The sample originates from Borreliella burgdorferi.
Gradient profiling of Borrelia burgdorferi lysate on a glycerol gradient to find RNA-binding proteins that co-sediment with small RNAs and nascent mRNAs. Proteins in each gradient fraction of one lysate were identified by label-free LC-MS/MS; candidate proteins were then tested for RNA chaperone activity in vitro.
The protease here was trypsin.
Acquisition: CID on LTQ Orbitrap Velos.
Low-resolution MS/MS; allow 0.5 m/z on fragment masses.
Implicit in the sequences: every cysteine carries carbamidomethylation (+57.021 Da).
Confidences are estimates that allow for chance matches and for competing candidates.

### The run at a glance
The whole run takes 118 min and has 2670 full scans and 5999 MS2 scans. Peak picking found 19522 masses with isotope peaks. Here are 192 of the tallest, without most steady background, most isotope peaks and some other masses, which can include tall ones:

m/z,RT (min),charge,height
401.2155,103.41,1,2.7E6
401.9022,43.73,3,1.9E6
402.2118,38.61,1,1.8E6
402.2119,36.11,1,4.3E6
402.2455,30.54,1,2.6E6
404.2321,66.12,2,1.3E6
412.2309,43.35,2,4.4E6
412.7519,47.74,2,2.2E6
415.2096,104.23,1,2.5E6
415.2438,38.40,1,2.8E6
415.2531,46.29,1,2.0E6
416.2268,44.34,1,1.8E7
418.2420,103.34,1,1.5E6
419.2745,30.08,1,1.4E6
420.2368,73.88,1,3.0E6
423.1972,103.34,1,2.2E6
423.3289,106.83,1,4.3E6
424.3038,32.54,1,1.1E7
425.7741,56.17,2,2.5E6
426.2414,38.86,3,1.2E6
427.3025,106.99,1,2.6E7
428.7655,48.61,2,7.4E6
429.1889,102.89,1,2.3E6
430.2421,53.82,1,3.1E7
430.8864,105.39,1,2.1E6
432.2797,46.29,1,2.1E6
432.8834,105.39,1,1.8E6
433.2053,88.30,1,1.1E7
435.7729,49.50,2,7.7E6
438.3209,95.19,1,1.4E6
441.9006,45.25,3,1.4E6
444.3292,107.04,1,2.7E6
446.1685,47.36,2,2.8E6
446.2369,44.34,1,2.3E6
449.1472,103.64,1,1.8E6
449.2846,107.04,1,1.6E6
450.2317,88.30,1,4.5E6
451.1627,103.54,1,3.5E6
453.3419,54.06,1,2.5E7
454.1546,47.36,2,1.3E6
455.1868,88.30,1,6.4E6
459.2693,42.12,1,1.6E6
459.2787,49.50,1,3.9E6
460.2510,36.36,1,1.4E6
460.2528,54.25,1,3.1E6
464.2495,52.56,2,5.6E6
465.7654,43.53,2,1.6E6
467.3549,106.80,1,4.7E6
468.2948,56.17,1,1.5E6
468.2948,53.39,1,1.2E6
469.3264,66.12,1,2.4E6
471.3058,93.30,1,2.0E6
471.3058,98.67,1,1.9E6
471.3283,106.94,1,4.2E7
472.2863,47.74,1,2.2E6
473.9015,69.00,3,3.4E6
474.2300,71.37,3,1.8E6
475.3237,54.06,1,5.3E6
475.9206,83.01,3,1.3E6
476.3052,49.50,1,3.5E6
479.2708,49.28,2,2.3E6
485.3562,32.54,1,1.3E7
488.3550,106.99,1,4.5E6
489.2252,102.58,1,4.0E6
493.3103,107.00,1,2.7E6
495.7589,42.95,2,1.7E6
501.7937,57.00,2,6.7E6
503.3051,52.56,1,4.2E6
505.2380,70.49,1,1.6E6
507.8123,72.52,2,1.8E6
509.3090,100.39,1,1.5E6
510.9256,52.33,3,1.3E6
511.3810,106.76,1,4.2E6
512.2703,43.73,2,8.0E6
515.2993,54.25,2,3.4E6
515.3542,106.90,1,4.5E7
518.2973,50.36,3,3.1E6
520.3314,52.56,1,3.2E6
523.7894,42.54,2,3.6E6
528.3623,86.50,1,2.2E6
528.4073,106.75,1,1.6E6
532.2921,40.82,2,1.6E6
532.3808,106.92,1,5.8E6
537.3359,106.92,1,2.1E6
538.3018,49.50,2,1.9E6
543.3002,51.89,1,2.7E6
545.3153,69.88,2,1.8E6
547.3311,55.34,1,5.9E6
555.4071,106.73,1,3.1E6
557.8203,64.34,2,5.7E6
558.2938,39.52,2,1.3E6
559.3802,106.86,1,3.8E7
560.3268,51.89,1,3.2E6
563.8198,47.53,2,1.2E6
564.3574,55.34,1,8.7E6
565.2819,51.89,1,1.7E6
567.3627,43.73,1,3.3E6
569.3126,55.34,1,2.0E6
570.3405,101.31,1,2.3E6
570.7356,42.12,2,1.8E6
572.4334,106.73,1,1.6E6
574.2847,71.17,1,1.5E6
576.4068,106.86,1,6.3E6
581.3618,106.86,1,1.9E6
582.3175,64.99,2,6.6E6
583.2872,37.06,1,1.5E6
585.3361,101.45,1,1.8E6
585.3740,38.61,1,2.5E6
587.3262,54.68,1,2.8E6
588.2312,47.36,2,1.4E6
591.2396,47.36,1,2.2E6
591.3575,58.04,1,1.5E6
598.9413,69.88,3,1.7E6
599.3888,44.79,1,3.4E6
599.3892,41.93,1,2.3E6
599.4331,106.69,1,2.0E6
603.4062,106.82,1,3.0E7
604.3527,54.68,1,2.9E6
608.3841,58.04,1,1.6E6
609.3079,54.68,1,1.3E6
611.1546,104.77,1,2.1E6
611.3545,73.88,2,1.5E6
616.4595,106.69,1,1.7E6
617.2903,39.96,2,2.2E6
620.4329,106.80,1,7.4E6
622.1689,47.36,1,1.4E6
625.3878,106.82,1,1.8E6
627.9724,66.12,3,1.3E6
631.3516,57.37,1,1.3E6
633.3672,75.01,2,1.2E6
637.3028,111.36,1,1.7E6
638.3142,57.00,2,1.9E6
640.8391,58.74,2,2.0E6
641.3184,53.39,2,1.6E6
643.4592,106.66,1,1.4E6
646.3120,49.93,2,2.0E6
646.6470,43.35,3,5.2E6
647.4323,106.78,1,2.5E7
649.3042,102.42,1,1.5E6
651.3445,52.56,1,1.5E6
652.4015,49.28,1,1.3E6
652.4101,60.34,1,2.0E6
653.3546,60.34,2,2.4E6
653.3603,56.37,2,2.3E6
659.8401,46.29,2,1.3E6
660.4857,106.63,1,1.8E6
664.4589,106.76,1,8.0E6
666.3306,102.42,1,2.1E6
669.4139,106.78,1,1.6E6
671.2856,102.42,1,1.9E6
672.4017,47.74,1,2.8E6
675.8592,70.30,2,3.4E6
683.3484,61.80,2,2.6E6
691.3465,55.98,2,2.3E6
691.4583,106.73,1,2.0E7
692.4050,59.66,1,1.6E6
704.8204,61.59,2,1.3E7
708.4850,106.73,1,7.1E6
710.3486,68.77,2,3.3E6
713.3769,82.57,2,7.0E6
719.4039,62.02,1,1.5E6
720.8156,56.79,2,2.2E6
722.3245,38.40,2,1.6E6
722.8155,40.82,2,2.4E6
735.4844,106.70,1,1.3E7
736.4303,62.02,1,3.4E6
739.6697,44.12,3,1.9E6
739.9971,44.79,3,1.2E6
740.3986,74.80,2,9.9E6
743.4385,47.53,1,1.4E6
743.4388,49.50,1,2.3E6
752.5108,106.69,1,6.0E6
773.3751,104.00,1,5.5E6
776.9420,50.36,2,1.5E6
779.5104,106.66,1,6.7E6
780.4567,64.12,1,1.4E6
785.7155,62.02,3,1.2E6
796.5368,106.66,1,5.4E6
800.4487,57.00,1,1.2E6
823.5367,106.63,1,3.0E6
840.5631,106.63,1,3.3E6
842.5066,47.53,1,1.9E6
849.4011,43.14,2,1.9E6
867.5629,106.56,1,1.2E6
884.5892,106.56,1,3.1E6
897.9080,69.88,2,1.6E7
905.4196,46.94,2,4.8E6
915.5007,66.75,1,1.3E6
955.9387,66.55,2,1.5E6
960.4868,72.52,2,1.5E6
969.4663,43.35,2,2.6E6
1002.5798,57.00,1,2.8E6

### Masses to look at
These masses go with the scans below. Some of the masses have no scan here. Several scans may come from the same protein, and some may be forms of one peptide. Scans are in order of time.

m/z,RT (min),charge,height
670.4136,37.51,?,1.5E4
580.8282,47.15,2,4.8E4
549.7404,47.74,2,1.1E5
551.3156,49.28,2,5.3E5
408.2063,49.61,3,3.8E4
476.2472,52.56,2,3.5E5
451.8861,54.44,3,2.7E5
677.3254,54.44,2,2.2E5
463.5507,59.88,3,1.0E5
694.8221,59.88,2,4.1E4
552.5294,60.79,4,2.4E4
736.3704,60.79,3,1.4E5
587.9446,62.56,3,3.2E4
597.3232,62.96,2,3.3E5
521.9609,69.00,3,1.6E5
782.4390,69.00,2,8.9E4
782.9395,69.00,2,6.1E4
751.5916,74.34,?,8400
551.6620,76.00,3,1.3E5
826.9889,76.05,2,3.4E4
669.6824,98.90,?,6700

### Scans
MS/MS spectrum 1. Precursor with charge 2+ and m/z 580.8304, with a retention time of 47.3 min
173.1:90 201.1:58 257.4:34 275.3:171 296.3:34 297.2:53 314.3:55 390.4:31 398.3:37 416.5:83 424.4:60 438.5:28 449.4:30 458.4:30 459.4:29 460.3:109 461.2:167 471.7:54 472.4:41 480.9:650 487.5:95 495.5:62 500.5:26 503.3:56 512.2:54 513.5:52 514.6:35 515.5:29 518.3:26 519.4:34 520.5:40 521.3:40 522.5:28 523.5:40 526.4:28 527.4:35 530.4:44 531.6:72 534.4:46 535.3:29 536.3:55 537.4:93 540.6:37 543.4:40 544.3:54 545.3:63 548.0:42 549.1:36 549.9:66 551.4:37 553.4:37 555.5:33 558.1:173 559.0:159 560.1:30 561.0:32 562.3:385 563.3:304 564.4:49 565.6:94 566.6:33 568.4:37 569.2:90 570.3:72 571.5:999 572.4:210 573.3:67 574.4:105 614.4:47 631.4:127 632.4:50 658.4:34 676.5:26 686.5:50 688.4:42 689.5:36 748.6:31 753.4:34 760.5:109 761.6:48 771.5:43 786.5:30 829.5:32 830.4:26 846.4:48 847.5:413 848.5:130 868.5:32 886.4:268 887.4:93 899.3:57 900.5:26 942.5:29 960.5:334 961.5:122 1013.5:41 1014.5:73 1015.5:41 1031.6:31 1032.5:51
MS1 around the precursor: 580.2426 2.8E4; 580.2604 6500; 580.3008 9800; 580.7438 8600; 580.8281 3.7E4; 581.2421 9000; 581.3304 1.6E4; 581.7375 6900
Match: SIISEQLDKK
Confidence: 0.99
Matched peaks:
m/z 173.1: a2
m/z 201.1: b2
m/z 275.3: y2
m/z 296.3: b3-18
m/z 314.3: b3
m/z 390.4: y3
m/z 480.9: y8^2
m/z 503.3: y4
m/z 530.4: b5
m/z 537.4: y9^2
m/z 571.5: precursor-18^2
m/z 614.4: y5-17
m/z 631.4: y5
m/z 632.4: y5+i
m/z 658.4: b6
m/z 753.4: b7-18
m/z 760.5: y6
m/z 761.6: y6+i
m/z 771.5: b7
m/z 829.5: y7-18
m/z 847.5: y7
m/z 848.5: y7+i
m/z 868.5: b8-18
m/z 886.4: b8
m/z 887.4: b8+i
m/z 942.5: y8-18
m/z 960.5: y8
m/z 961.5: y8+i

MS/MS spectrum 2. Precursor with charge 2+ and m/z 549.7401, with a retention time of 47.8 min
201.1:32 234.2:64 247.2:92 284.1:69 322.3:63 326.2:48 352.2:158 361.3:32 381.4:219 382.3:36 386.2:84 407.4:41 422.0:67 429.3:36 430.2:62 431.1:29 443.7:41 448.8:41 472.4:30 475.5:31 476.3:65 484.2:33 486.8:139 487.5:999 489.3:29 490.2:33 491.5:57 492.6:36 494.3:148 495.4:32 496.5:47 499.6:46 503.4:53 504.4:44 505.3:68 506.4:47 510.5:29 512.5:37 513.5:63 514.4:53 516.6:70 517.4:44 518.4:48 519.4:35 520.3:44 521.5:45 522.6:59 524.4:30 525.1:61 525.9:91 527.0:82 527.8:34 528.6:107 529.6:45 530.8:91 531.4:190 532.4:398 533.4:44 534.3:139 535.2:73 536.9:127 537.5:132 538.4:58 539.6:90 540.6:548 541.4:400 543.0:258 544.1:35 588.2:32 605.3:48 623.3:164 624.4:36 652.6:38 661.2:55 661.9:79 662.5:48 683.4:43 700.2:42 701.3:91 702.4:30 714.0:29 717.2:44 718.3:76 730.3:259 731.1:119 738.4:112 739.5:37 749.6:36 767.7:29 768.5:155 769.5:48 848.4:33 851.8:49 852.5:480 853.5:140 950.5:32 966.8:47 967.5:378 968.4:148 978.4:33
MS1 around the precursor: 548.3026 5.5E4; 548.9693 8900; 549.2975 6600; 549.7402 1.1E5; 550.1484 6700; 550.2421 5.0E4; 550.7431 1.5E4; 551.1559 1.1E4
Match: MDNDEIFSK
Confidence: 0.99
Matched peaks:
m/z 234.2: y2
m/z 247.2: b2
m/z 381.4: y3
m/z 382.3: y3+i
m/z 494.3: y4
m/z 495.4: y4+i
m/z 540.6: precursor-18^2
m/z 588.2: b5-17
m/z 623.3: y5
m/z 624.4: y5+i
m/z 700.2: b6-18
m/z 701.3: b6-17
m/z 702.4: b6-17+i
m/z 718.3: b6
m/z 738.4: y6
m/z 739.5: y6+i
m/z 848.4: b7-17
m/z 852.5: y7
m/z 853.5: y7+i
m/z 967.5: y8
m/z 968.4: y8+i

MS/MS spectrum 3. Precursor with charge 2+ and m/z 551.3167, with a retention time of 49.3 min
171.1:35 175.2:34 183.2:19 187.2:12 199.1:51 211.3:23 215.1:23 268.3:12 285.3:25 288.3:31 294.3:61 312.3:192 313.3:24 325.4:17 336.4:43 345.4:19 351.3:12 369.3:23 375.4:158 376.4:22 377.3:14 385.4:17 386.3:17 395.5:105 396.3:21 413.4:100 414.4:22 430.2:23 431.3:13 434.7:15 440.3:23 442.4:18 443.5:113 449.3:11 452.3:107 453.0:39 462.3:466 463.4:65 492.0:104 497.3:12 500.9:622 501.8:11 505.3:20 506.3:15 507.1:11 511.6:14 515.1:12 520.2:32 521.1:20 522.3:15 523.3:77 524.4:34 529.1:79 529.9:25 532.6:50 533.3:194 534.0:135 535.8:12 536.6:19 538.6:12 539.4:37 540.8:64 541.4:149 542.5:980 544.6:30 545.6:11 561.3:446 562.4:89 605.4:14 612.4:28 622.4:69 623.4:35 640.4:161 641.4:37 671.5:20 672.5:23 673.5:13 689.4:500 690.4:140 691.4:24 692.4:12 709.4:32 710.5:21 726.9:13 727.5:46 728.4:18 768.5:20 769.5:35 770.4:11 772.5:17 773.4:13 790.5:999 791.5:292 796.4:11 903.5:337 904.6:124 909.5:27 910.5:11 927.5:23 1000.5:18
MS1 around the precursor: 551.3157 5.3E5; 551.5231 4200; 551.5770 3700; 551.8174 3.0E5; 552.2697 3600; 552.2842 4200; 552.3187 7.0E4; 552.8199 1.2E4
Match: TPITQVSSIR
Confidence: 0.99
Matched peaks:
m/z 171.1: a2
m/z 175.2: y1
m/z 199.1: b2
m/z 288.3: y2
m/z 294.3: b3-18
m/z 312.3: b3
m/z 375.4: y3
m/z 376.4: y3+i
m/z 395.5: b4-18
m/z 396.3: b4-18+i
m/z 413.4: b4
m/z 414.4: b4+i
m/z 443.5: y8-18^2
m/z 452.3: y8^2
m/z 462.3: y4
m/z 463.4: y4+i
m/z 492.0: y9-18^2
m/z 500.9: y9^2
m/z 523.3: b5-18
m/z 541.4: b5
m/z 542.5: precursor-18^2
m/z 561.3: y5
m/z 562.4: y5+i
m/z 612.4: a6
m/z 622.4: b6-18
m/z 640.4: b6
m/z 641.4: b6+i
m/z 672.5: y6-17
m/z 673.5: y6-17+i
m/z 689.4: y6
m/z 690.4: y6+i
m/z 709.4: b7-18
m/z 727.5: b7
m/z 728.4: b7+i
m/z 790.5: y7
m/z 791.5: y7+i
m/z 903.5: y8
m/z 904.6: y8+i
m/z 909.5: b9-18
m/z 927.5: b9

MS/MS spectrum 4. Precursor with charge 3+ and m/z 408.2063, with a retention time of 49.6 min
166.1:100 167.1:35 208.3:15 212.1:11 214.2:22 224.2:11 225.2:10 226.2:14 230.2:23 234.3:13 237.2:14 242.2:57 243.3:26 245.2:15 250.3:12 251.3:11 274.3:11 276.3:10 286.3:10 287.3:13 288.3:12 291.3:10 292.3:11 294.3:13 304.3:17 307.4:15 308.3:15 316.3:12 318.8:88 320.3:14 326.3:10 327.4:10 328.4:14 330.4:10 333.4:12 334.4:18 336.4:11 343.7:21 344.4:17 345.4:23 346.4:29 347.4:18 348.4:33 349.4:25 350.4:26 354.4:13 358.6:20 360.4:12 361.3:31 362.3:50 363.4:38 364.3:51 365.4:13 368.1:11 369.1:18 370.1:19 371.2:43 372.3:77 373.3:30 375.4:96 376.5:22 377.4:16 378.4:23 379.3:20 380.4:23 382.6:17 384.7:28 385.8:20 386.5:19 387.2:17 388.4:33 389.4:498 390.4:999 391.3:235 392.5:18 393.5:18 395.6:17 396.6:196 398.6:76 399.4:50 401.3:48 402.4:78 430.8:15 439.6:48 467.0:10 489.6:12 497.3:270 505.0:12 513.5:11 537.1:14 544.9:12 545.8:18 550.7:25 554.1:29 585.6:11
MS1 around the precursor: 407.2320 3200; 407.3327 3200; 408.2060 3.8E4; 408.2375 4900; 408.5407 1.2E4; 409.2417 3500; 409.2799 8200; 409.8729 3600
Match: DNDEIFSKVR
Confidence: 0.80
Matched peaks:
m/z 230.2: b2
m/z 318.8: y5^2
m/z 375.4: y6^2
m/z 497.3: y8^2

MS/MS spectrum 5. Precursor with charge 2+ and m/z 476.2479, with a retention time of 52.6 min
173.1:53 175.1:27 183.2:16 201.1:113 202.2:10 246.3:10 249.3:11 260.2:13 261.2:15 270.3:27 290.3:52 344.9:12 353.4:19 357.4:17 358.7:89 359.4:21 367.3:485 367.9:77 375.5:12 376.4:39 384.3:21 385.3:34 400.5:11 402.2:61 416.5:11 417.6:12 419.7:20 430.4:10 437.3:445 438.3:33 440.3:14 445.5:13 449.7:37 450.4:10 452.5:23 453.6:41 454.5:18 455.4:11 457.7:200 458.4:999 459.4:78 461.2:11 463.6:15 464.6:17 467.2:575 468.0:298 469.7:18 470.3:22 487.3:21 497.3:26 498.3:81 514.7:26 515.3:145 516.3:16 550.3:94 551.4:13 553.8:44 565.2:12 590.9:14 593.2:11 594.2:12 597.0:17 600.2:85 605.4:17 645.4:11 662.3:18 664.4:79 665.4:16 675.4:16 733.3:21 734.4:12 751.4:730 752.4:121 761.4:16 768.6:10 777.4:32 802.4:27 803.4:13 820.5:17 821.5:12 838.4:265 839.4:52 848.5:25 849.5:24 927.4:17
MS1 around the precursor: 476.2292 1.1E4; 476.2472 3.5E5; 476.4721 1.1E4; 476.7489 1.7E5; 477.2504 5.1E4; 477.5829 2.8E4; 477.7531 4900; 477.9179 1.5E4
Match: ISSNIFDR
Confidence: 0.99
Matched peaks:
m/z 173.1: a2
m/z 175.1: y1
m/z 201.1: b2
m/z 270.3: b3-18
m/z 290.3: y2
m/z 367.3: y6-18^2
m/z 376.4: y6^2
m/z 384.3: b4-18
m/z 385.3: b4-17
m/z 402.2: b4
m/z 437.3: y3
m/z 438.3: y3+i
m/z 467.2: precursor-18^2
m/z 487.3: a5
m/z 497.3: b5-18
m/z 498.3: b5-17
m/z 515.3: b5
m/z 516.3: b5+i
m/z 550.3: y4
m/z 551.4: y4+i
m/z 664.4: y5
m/z 665.4: y5+i
m/z 733.3: y6-18
m/z 751.4: y6
m/z 752.4: y6+i
m/z 777.4: b7
m/z 838.4: y7
m/z 839.4: y7+i

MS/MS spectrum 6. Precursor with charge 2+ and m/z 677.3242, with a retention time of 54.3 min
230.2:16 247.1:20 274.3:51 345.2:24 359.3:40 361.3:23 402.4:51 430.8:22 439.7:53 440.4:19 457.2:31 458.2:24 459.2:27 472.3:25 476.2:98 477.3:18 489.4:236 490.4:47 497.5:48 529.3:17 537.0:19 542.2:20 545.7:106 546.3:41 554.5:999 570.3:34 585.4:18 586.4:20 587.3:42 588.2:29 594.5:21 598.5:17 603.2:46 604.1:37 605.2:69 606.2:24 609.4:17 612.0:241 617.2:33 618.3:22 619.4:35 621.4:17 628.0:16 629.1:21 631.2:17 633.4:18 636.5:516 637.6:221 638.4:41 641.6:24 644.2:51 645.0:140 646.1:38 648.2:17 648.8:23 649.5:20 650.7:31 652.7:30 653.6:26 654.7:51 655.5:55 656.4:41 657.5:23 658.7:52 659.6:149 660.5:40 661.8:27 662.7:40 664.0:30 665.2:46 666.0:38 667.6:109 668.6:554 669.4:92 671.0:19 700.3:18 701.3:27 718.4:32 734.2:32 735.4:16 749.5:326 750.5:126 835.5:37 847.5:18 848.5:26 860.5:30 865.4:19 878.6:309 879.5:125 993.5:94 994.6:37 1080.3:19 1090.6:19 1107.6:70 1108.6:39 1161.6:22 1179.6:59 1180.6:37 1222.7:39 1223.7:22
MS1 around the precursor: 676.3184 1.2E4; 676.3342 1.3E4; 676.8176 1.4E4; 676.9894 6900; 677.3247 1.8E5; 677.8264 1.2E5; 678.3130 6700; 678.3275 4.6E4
Relative to scan 2, this peptide measures about 255.17 Da heavier. Recurring here: that scan's b6. Shifted by that mass: that scan's y2 to 489.4 (y4 here), y3 to 636.5 (y5 here), y4 to 749.5 (y6 here), y5 to 878.6 (y7 here), y6 to 993.5 (y8 here).
Match: MDNDEIFSKVR
Confidence: 0.99
Matched peaks:
m/z 274.3: y2
m/z 361.3: b3
m/z 402.4: y3
m/z 459.2: b4-17
m/z 472.3: y4-17
m/z 476.2: b4
m/z 477.3: b4+i
m/z 489.4: y4
m/z 490.4: y4+i
m/z 554.5: y9^2
m/z 587.3: b5-18
m/z 605.2: b5
m/z 606.2: b5+i
m/z 612.0: y10^2
m/z 619.4: y5-17
m/z 636.5: y5
m/z 637.6: y5+i
m/z 668.6: precursor-18^2
m/z 701.3: b6-17
m/z 718.4: b6
m/z 749.5: y6
m/z 750.5: y6+i
m/z 860.5: y7-18
m/z 865.4: b7
m/z 878.6: y7
m/z 879.5: y7+i
m/z 993.5: y8
m/z 994.6: y8+i
m/z 1107.6: y9
m/z 1108.6: y9+i
m/z 1161.6: b10-18
m/z 1179.6: b10
m/z 1180.6: b10+i
m/z 1222.7: y10
m/z 1223.7: y10+i

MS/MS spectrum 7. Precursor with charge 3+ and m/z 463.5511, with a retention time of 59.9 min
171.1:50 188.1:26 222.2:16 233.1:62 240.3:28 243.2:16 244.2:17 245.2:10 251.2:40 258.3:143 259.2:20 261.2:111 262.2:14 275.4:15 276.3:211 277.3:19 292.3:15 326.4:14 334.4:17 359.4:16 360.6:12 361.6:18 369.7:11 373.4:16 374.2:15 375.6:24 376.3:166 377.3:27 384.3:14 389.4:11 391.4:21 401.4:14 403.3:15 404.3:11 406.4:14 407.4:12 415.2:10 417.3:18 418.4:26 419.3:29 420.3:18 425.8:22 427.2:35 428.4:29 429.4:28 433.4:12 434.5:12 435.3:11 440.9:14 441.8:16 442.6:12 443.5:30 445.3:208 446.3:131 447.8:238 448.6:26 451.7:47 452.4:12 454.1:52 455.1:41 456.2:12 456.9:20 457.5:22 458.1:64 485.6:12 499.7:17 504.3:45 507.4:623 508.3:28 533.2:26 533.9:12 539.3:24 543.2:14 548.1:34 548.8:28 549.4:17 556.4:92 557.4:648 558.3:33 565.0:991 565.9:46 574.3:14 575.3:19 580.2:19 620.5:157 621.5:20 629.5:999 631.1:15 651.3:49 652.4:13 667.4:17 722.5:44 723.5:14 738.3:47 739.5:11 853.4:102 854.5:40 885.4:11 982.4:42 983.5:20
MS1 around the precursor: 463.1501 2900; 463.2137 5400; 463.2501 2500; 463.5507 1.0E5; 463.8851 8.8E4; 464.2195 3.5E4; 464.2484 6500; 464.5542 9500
Match: MEDYKAFLDEK
Confidence: 0.99
Matched peaks:
m/z 233.1: a2
m/z 258.3: y2-18
m/z 261.2: b2
m/z 276.3: y2
m/z 376.3: b3
m/z 377.3: b3+i
m/z 391.4: y3
m/z 425.8: y7^2
m/z 504.3: y4
m/z 507.4: y8^2
m/z 539.3: b4
m/z 557.4: b9^2
m/z 565.0: y9^2
m/z 620.5: y10-18^2
m/z 629.5: y10^2
m/z 651.3: y5
m/z 652.4: y5+i
m/z 722.5: y6
m/z 723.5: y6+i
m/z 738.3: b6
m/z 739.5: b6+i

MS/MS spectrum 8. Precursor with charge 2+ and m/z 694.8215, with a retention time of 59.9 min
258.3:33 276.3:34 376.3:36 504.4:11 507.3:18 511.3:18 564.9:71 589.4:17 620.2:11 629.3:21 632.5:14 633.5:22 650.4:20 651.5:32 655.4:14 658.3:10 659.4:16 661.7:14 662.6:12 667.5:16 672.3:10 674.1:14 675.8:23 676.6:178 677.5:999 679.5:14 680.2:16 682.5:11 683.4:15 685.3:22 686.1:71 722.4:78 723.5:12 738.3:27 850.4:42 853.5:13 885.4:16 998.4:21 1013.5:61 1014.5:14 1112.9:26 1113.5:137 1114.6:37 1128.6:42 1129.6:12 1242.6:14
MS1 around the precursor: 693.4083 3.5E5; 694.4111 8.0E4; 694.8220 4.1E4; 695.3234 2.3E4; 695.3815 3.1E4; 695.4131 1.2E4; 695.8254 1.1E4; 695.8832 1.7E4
The same neutral mass as scan 7, at another charge and at about the same time. Recurring here: that scan's b3, b6, y2, y5, y6, y9^2 and y10^2.
Match: MEDYKAFLDEK
Confidence: 0.99
Matched peaks:
m/z 258.3: y2-18
m/z 276.3: y2
m/z 376.3: b3
m/z 564.9: y9^2
m/z 629.3: y10^2
m/z 633.5: y5-18
m/z 651.5: y5
m/z 722.4: y6
m/z 723.5: y6+i
m/z 738.3: b6
m/z 850.4: y7
m/z 998.4: b8
m/z 1013.5: y8
m/z 1014.5: y8+i
m/z 1113.5: b9
m/z 1114.6: b9+i
m/z 1128.6: y9
m/z 1129.6: y9+i

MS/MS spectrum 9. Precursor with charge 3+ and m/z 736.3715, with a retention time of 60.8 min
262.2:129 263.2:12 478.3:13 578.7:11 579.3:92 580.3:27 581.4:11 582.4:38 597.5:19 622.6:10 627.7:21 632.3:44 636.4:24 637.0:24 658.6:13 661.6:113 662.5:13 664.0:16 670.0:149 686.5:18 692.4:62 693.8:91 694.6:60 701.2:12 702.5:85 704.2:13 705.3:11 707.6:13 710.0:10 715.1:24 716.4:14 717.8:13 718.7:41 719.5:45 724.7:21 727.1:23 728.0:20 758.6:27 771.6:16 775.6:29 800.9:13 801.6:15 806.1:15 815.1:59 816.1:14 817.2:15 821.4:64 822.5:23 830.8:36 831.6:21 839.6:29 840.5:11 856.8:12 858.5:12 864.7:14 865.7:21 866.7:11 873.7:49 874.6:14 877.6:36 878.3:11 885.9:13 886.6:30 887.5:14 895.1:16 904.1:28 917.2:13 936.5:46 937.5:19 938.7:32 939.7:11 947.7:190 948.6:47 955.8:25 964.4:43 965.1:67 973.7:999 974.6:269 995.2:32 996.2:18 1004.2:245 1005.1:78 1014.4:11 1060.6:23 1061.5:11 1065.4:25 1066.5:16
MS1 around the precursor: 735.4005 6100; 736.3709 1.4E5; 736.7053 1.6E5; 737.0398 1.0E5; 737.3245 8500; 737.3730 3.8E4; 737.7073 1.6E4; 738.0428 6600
Against scan 1, the neutral mass is about 1046.45 Da heavier. Shared peaks include that scan's b8. Shifted by that mass, divided by the ion's charge: scan 1's y8^2 to 1004.2 (y17^2 here), y9^2 to 1060.6 (y18^2 here).
Match: SIISEQLDKKEDEITTDSR
Confidence: 0.99
Matched peaks:
m/z 262.2: y2
m/z 579.3: y5
m/z 580.3: y5+i
m/z 636.4: b11^2
m/z 661.6: y11^2
m/z 670.0: y17^3
m/z 692.4: y6
m/z 693.8: b12^2
m/z 758.6: b13^2
m/z 775.6: y13^2
m/z 815.1: b14^2
m/z 821.4: y7
m/z 822.5: y7+i
m/z 839.6: y14^2
m/z 865.7: b15^2
m/z 886.6: b8
m/z 887.5: b8+i
m/z 904.1: y15^2
m/z 936.5: y8
m/z 937.5: y8+i
m/z 947.7: y16^2
m/z 973.7: b17^2
m/z 1004.2: y17^2
m/z 1060.6: y18^2

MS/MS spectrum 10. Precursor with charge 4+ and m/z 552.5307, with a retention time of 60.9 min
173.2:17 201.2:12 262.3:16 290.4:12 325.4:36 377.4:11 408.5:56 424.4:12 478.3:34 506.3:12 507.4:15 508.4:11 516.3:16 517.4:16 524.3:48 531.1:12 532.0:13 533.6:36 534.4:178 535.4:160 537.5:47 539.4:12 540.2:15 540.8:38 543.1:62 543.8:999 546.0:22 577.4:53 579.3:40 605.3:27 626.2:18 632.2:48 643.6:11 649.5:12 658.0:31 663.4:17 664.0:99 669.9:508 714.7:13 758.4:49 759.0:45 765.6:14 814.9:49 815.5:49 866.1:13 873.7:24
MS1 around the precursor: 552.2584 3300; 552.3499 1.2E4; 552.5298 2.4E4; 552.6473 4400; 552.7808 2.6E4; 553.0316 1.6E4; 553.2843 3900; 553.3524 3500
Same neutral mass as scan 9, in a different charge state and at about the same time. Shared peaks include scan 9's b13^2, b14^2, y5 and y17^3.
Match: SIISEQLDKKEDEITTDSR
Confidence: 0.99
Matched peaks:
m/z 478.3: y4
m/z 524.3: y9-18^2
m/z 533.6: y9^2
m/z 543.8: b14^3
m/z 579.3: y5
m/z 632.2: y16^3
m/z 664.0: y17-18^3
m/z 669.9: y17^3
m/z 758.4: b13^2
m/z 814.9: b14^2

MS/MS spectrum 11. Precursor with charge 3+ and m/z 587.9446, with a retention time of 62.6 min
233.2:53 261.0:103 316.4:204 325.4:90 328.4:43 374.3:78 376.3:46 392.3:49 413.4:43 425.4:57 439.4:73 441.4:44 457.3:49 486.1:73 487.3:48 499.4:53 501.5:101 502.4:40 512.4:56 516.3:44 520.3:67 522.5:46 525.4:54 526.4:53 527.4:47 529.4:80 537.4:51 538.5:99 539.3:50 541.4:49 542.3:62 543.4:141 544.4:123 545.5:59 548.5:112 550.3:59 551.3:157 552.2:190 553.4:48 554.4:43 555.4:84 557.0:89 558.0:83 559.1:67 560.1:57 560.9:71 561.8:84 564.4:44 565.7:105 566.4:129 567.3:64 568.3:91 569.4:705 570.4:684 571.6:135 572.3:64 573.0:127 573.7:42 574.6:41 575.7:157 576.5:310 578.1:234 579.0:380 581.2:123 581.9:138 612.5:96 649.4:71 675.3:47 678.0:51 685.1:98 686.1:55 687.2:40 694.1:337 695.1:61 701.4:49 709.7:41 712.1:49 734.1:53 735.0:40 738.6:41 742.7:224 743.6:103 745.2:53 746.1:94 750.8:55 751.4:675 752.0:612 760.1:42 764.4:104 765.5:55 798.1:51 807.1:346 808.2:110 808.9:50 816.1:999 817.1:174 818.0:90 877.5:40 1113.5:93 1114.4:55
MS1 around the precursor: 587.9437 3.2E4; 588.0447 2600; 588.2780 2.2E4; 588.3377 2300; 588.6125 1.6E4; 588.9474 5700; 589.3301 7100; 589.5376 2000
Compared with scan 7, the neutral mass is about 373.18 Da heavier. Moved by the same mass, divided by the ion's charge: that scan's y3 to 764.4 (y6 here), y4 to 877.5 (y7 here), y7^2 to 612.5 (y10^2 here), y8^2 to 694.1 (y11^2 here), y10^2 to 816.1 (y13^2 here).
Match: MEDYKAFLDEKMNK
Confidence: 0.99
Matched peaks:
m/z 233.2: a2
m/z 325.4: y5^2 or b5-18^2
m/z 392.3: y3
m/z 439.4: y7^2
m/z 501.5: y12^3 or b12^3
m/z 520.3: y4
m/z 548.5: y9^2 or b9-18^2
m/z 612.5: y10^2
m/z 694.1: y11^2
m/z 751.4: y12^2 or b12^2
m/z 764.4: y6
m/z 765.5: y6+i
m/z 807.1: y13-18^2
m/z 816.1: y13^2
m/z 877.5: y7
m/z 1113.5: b9
m/z 1114.4: b9+i

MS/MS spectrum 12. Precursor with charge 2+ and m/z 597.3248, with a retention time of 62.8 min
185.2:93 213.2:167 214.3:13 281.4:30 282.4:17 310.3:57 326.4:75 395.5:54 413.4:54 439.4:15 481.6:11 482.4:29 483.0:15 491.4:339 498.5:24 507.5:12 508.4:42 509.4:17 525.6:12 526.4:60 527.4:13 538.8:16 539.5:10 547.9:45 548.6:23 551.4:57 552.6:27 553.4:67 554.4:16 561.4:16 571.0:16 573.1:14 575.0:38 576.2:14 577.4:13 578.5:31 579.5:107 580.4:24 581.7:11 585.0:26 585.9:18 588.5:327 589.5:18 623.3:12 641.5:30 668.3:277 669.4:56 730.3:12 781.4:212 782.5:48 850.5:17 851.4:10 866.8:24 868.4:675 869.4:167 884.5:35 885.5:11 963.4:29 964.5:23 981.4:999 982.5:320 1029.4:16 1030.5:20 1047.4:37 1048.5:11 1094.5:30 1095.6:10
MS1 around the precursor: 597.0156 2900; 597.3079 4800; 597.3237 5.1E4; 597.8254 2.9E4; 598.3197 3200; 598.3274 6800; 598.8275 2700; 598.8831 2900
Match: VLLSLDNEYK
Confidence: 0.99
Matched peaks:
m/z 185.2: a2
m/z 213.2: b2
m/z 310.3: y2
m/z 326.4: b3
m/z 395.5: b4-18
m/z 413.4: b4
m/z 491.4: y8^2
m/z 498.5: a5
m/z 508.4: b5-18
m/z 509.4: b5-18+i
m/z 526.4: b5
m/z 527.4: b5+i
m/z 547.9: y9^2
m/z 553.4: y4
m/z 554.4: y4+i
m/z 588.5: precursor-18^2
m/z 641.5: b6
m/z 668.3: y5
m/z 669.4: y5+i
m/z 781.4: y6
m/z 782.5: y6+i
m/z 868.4: y7
m/z 869.4: y7+i
m/z 884.5: b8
m/z 885.5: b8+i
m/z 981.4: y8
m/z 982.5: y8+i
m/z 1030.5: b9-17
m/z 1094.5: y9
m/z 1095.6: y9+i

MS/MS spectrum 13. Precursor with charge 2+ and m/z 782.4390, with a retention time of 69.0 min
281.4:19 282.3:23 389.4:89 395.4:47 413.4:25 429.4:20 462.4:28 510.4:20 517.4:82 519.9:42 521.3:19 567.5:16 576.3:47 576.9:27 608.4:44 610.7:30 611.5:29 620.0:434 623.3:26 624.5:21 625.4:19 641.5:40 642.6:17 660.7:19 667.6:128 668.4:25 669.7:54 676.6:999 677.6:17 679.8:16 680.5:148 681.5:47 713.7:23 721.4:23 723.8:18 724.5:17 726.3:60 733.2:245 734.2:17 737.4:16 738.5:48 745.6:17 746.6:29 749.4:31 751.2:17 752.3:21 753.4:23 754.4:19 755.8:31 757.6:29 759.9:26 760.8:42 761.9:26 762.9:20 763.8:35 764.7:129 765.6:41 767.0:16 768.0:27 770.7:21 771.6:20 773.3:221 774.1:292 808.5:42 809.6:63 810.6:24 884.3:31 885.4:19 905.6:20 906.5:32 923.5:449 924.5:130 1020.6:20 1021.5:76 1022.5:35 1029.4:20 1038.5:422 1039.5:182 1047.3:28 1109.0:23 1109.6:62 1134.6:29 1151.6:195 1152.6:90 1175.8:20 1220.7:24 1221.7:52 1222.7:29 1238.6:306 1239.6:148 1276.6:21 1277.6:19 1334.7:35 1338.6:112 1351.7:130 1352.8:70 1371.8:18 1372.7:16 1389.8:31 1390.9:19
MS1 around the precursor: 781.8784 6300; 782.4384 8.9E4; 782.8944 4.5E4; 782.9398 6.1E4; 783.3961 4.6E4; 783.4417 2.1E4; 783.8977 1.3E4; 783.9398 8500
Against scan 12, the neutral mass is about 370.23 Da heavier. The peaks in common include that scan's b4 and b6. Shifted by that mass: scan 12's y2 to 680.5 (y5 here), y4 to 923.5 (y7 here), y5 to 1038.5 (y8 here), y6 to 1151.6 (y9 here), y7 to 1238.6 (y10 here).
Match: VLLSLDNEYKTLR
Confidence: 0.99
Matched peaks:
m/z 389.4: y3
m/z 395.4: b4-18
m/z 413.4: b4
m/z 462.4: y7^2
m/z 517.4: y4
m/z 519.9: y8^2
m/z 620.0: y10^2
m/z 641.5: b6
m/z 642.6: b6+i
m/z 667.6: y11-18^2
m/z 676.6: y11^2
m/z 680.5: y5
m/z 681.5: y5+i
m/z 733.2: y12^2
m/z 738.5: b7-17
m/z 773.3: precursor-18^2
m/z 809.6: y6
m/z 810.6: y6+i
m/z 906.5: y7-17
m/z 923.5: y7
m/z 924.5: y7+i
m/z 1020.6: y8-18
m/z 1021.5: y8-17
m/z 1022.5: y8-17+i
m/z 1038.5: y8
m/z 1039.5: y8+i
m/z 1134.6: y9-17
m/z 1151.6: y9
m/z 1152.6: y9+i
m/z 1175.8: b10
m/z 1220.7: y10-18
m/z 1221.7: y10-17
m/z 1222.7: y10-17+i
m/z 1238.6: y10
m/z 1239.6: y10+i
m/z 1334.7: y11-17
m/z 1351.7: y11
m/z 1352.8: y11+i
m/z 1371.8: b12-18
m/z 1389.8: b12
m/z 1390.9: b12+i

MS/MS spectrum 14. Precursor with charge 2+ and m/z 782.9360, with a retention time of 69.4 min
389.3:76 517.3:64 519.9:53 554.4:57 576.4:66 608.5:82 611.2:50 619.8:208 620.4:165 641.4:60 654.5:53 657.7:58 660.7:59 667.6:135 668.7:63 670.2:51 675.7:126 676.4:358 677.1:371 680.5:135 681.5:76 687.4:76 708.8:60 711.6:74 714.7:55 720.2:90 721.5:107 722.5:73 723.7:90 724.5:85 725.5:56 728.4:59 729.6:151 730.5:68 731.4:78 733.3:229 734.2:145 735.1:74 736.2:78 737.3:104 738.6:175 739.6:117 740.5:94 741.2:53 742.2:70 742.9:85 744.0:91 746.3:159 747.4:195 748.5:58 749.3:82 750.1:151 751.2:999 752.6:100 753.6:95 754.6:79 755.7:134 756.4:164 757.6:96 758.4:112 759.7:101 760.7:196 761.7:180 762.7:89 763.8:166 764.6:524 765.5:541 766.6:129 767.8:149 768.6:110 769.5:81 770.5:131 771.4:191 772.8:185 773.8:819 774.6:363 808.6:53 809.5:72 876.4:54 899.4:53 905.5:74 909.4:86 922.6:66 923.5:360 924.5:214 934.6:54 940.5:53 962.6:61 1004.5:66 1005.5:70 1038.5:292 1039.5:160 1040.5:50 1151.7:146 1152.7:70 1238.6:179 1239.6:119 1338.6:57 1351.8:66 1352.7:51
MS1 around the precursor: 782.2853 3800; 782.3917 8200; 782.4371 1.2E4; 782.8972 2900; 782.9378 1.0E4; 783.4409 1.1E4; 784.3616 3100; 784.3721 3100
Match: VLLSLDNEYKTLR with an M+1 precursor
Confidence: 0.85
Matched peaks:
m/z 389.3: y3
m/z 517.3: y4
m/z 519.9: y8^2
m/z 576.4: y9^2
m/z 619.8: y10^2
m/z 641.4: b6
m/z 676.4: y11^2
m/z 680.5: y5
m/z 681.5: y5+i
m/z 737.3: b7-18
m/z 773.8: precursor-18^2
m/z 809.5: y6
m/z 905.5: y7-18
m/z 923.5: y7
m/z 924.5: y7+i
m/z 1038.5: y8
m/z 1039.5: y8+i
m/z 1151.7: y9
m/z 1152.7: y9+i
m/z 1238.6: y10
m/z 1239.6: y10+i
m/z 1351.8: y11
m/z 1352.7: y11+i

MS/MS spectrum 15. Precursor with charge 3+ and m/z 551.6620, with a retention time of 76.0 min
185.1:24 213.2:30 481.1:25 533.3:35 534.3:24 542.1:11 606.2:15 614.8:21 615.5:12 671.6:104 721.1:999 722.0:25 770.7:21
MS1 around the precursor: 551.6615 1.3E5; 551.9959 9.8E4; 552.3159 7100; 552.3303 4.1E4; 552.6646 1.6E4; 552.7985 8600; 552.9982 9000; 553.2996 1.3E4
Match: LVVIQPWDKSILNK
Confidence: 0.90
Matched peaks:
m/z 185.1: a2
m/z 213.2: b2
m/z 481.1: y12^3
m/z 614.8: y10^2
m/z 671.6: y11^2
m/z 721.1: y12^2
m/z 770.7: y13^2

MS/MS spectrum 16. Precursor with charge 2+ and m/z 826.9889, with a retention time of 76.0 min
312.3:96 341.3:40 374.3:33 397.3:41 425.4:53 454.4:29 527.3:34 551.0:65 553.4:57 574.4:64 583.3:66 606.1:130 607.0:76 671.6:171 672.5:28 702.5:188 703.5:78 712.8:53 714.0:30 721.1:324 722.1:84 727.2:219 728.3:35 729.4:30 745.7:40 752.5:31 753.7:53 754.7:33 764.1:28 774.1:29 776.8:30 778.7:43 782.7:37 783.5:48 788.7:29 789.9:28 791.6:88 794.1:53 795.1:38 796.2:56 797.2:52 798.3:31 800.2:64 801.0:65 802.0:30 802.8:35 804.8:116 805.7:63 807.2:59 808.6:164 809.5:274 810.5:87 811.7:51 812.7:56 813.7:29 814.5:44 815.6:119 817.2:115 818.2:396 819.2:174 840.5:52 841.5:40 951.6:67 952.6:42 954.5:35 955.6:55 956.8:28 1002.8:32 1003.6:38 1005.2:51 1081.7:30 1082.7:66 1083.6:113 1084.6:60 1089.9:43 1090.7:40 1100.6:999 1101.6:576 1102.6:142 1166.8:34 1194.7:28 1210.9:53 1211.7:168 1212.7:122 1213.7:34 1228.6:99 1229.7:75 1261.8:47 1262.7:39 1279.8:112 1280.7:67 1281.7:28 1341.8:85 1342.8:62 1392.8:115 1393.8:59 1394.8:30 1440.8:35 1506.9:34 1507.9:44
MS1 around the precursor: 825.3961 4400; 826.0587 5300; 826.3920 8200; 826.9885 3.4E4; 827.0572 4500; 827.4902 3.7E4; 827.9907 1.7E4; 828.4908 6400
Match: LVVIQPWDKSILNK
Confidence: 0.99
Matched peaks:
m/z 312.3: b3
m/z 374.3: y3
m/z 397.3: a4
m/z 425.4: b4
m/z 553.4: b5
m/z 574.4: y5
m/z 671.6: y11^2
m/z 702.5: y6
m/z 703.5: y6+i
m/z 721.1: y12^2
m/z 808.6: a7
m/z 818.2: precursor-18^2
m/z 951.6: b8
m/z 952.6: b8+i
m/z 1003.6: y8
m/z 1082.7: y9-18
m/z 1083.6: y9-17
m/z 1084.6: y9-17+i
m/z 1100.6: y9
m/z 1101.6: y9+i
m/z 1166.8: b10
m/z 1211.7: y10-17
m/z 1212.7: y10-17+i
m/z 1228.6: y10
m/z 1229.7: y10+i
m/z 1261.8: b11-18
m/z 1279.8: b11
m/z 1280.7: b11+i
m/z 1341.8: y11
m/z 1342.8: y11+i
m/z 1392.8: b12
m/z 1393.8: b12+i
m/z 1440.8: y12
m/z 1506.9: b13

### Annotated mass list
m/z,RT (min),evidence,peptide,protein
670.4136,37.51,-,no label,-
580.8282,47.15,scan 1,SIISEQLDKK,acpP
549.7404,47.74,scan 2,MDNDEIFSK,acpP
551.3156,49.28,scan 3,TPITQVSSIR,frr
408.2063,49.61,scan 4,DNDEIFSKVR (uncertain),"acpP, if the peptide is right"
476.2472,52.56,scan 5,ISSNIFDR,frr
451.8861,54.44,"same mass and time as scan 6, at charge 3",MDNDEIFSKVR,acpP
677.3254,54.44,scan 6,MDNDEIFSKVR,acpP
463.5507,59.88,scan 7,MEDYKAFLDEK,frr
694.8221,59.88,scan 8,MEDYKAFLDEK,frr
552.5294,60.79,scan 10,SIISEQLDKKEDEITTDSR,acpP
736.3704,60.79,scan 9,SIISEQLDKKEDEITTDSR,acpP
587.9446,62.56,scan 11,MEDYKAFLDEKMNK,frr
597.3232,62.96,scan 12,VLLSLDNEYK,frr
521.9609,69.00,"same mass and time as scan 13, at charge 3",VLLSLDNEYKTLR,frr
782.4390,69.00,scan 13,VLLSLDNEYKTLR,frr
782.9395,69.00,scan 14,VLLSLDNEYKTLR with an M+1 precursor,frr
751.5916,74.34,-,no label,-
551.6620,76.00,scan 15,LVVIQPWDKSILNK,frr
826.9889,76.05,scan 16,LVVIQPWDKSILNK,frr
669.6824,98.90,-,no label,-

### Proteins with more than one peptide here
- Scans 1, 2, 6, 9 and 10: 4 peptides of Acyl carrier protein (acpP, O51647). These scans cover residues 1-30 of its 80 residues. Scan 4 may belong here too.
- Scans 3, 5, 7, 8, 11, 12, 13, 14, 15 and 16: 7 peptides of Ribosome-recycling factor (frr, O51147). These scans cover residues 1-27, 31-38, 48-57 and 63-76 of its 184 residues.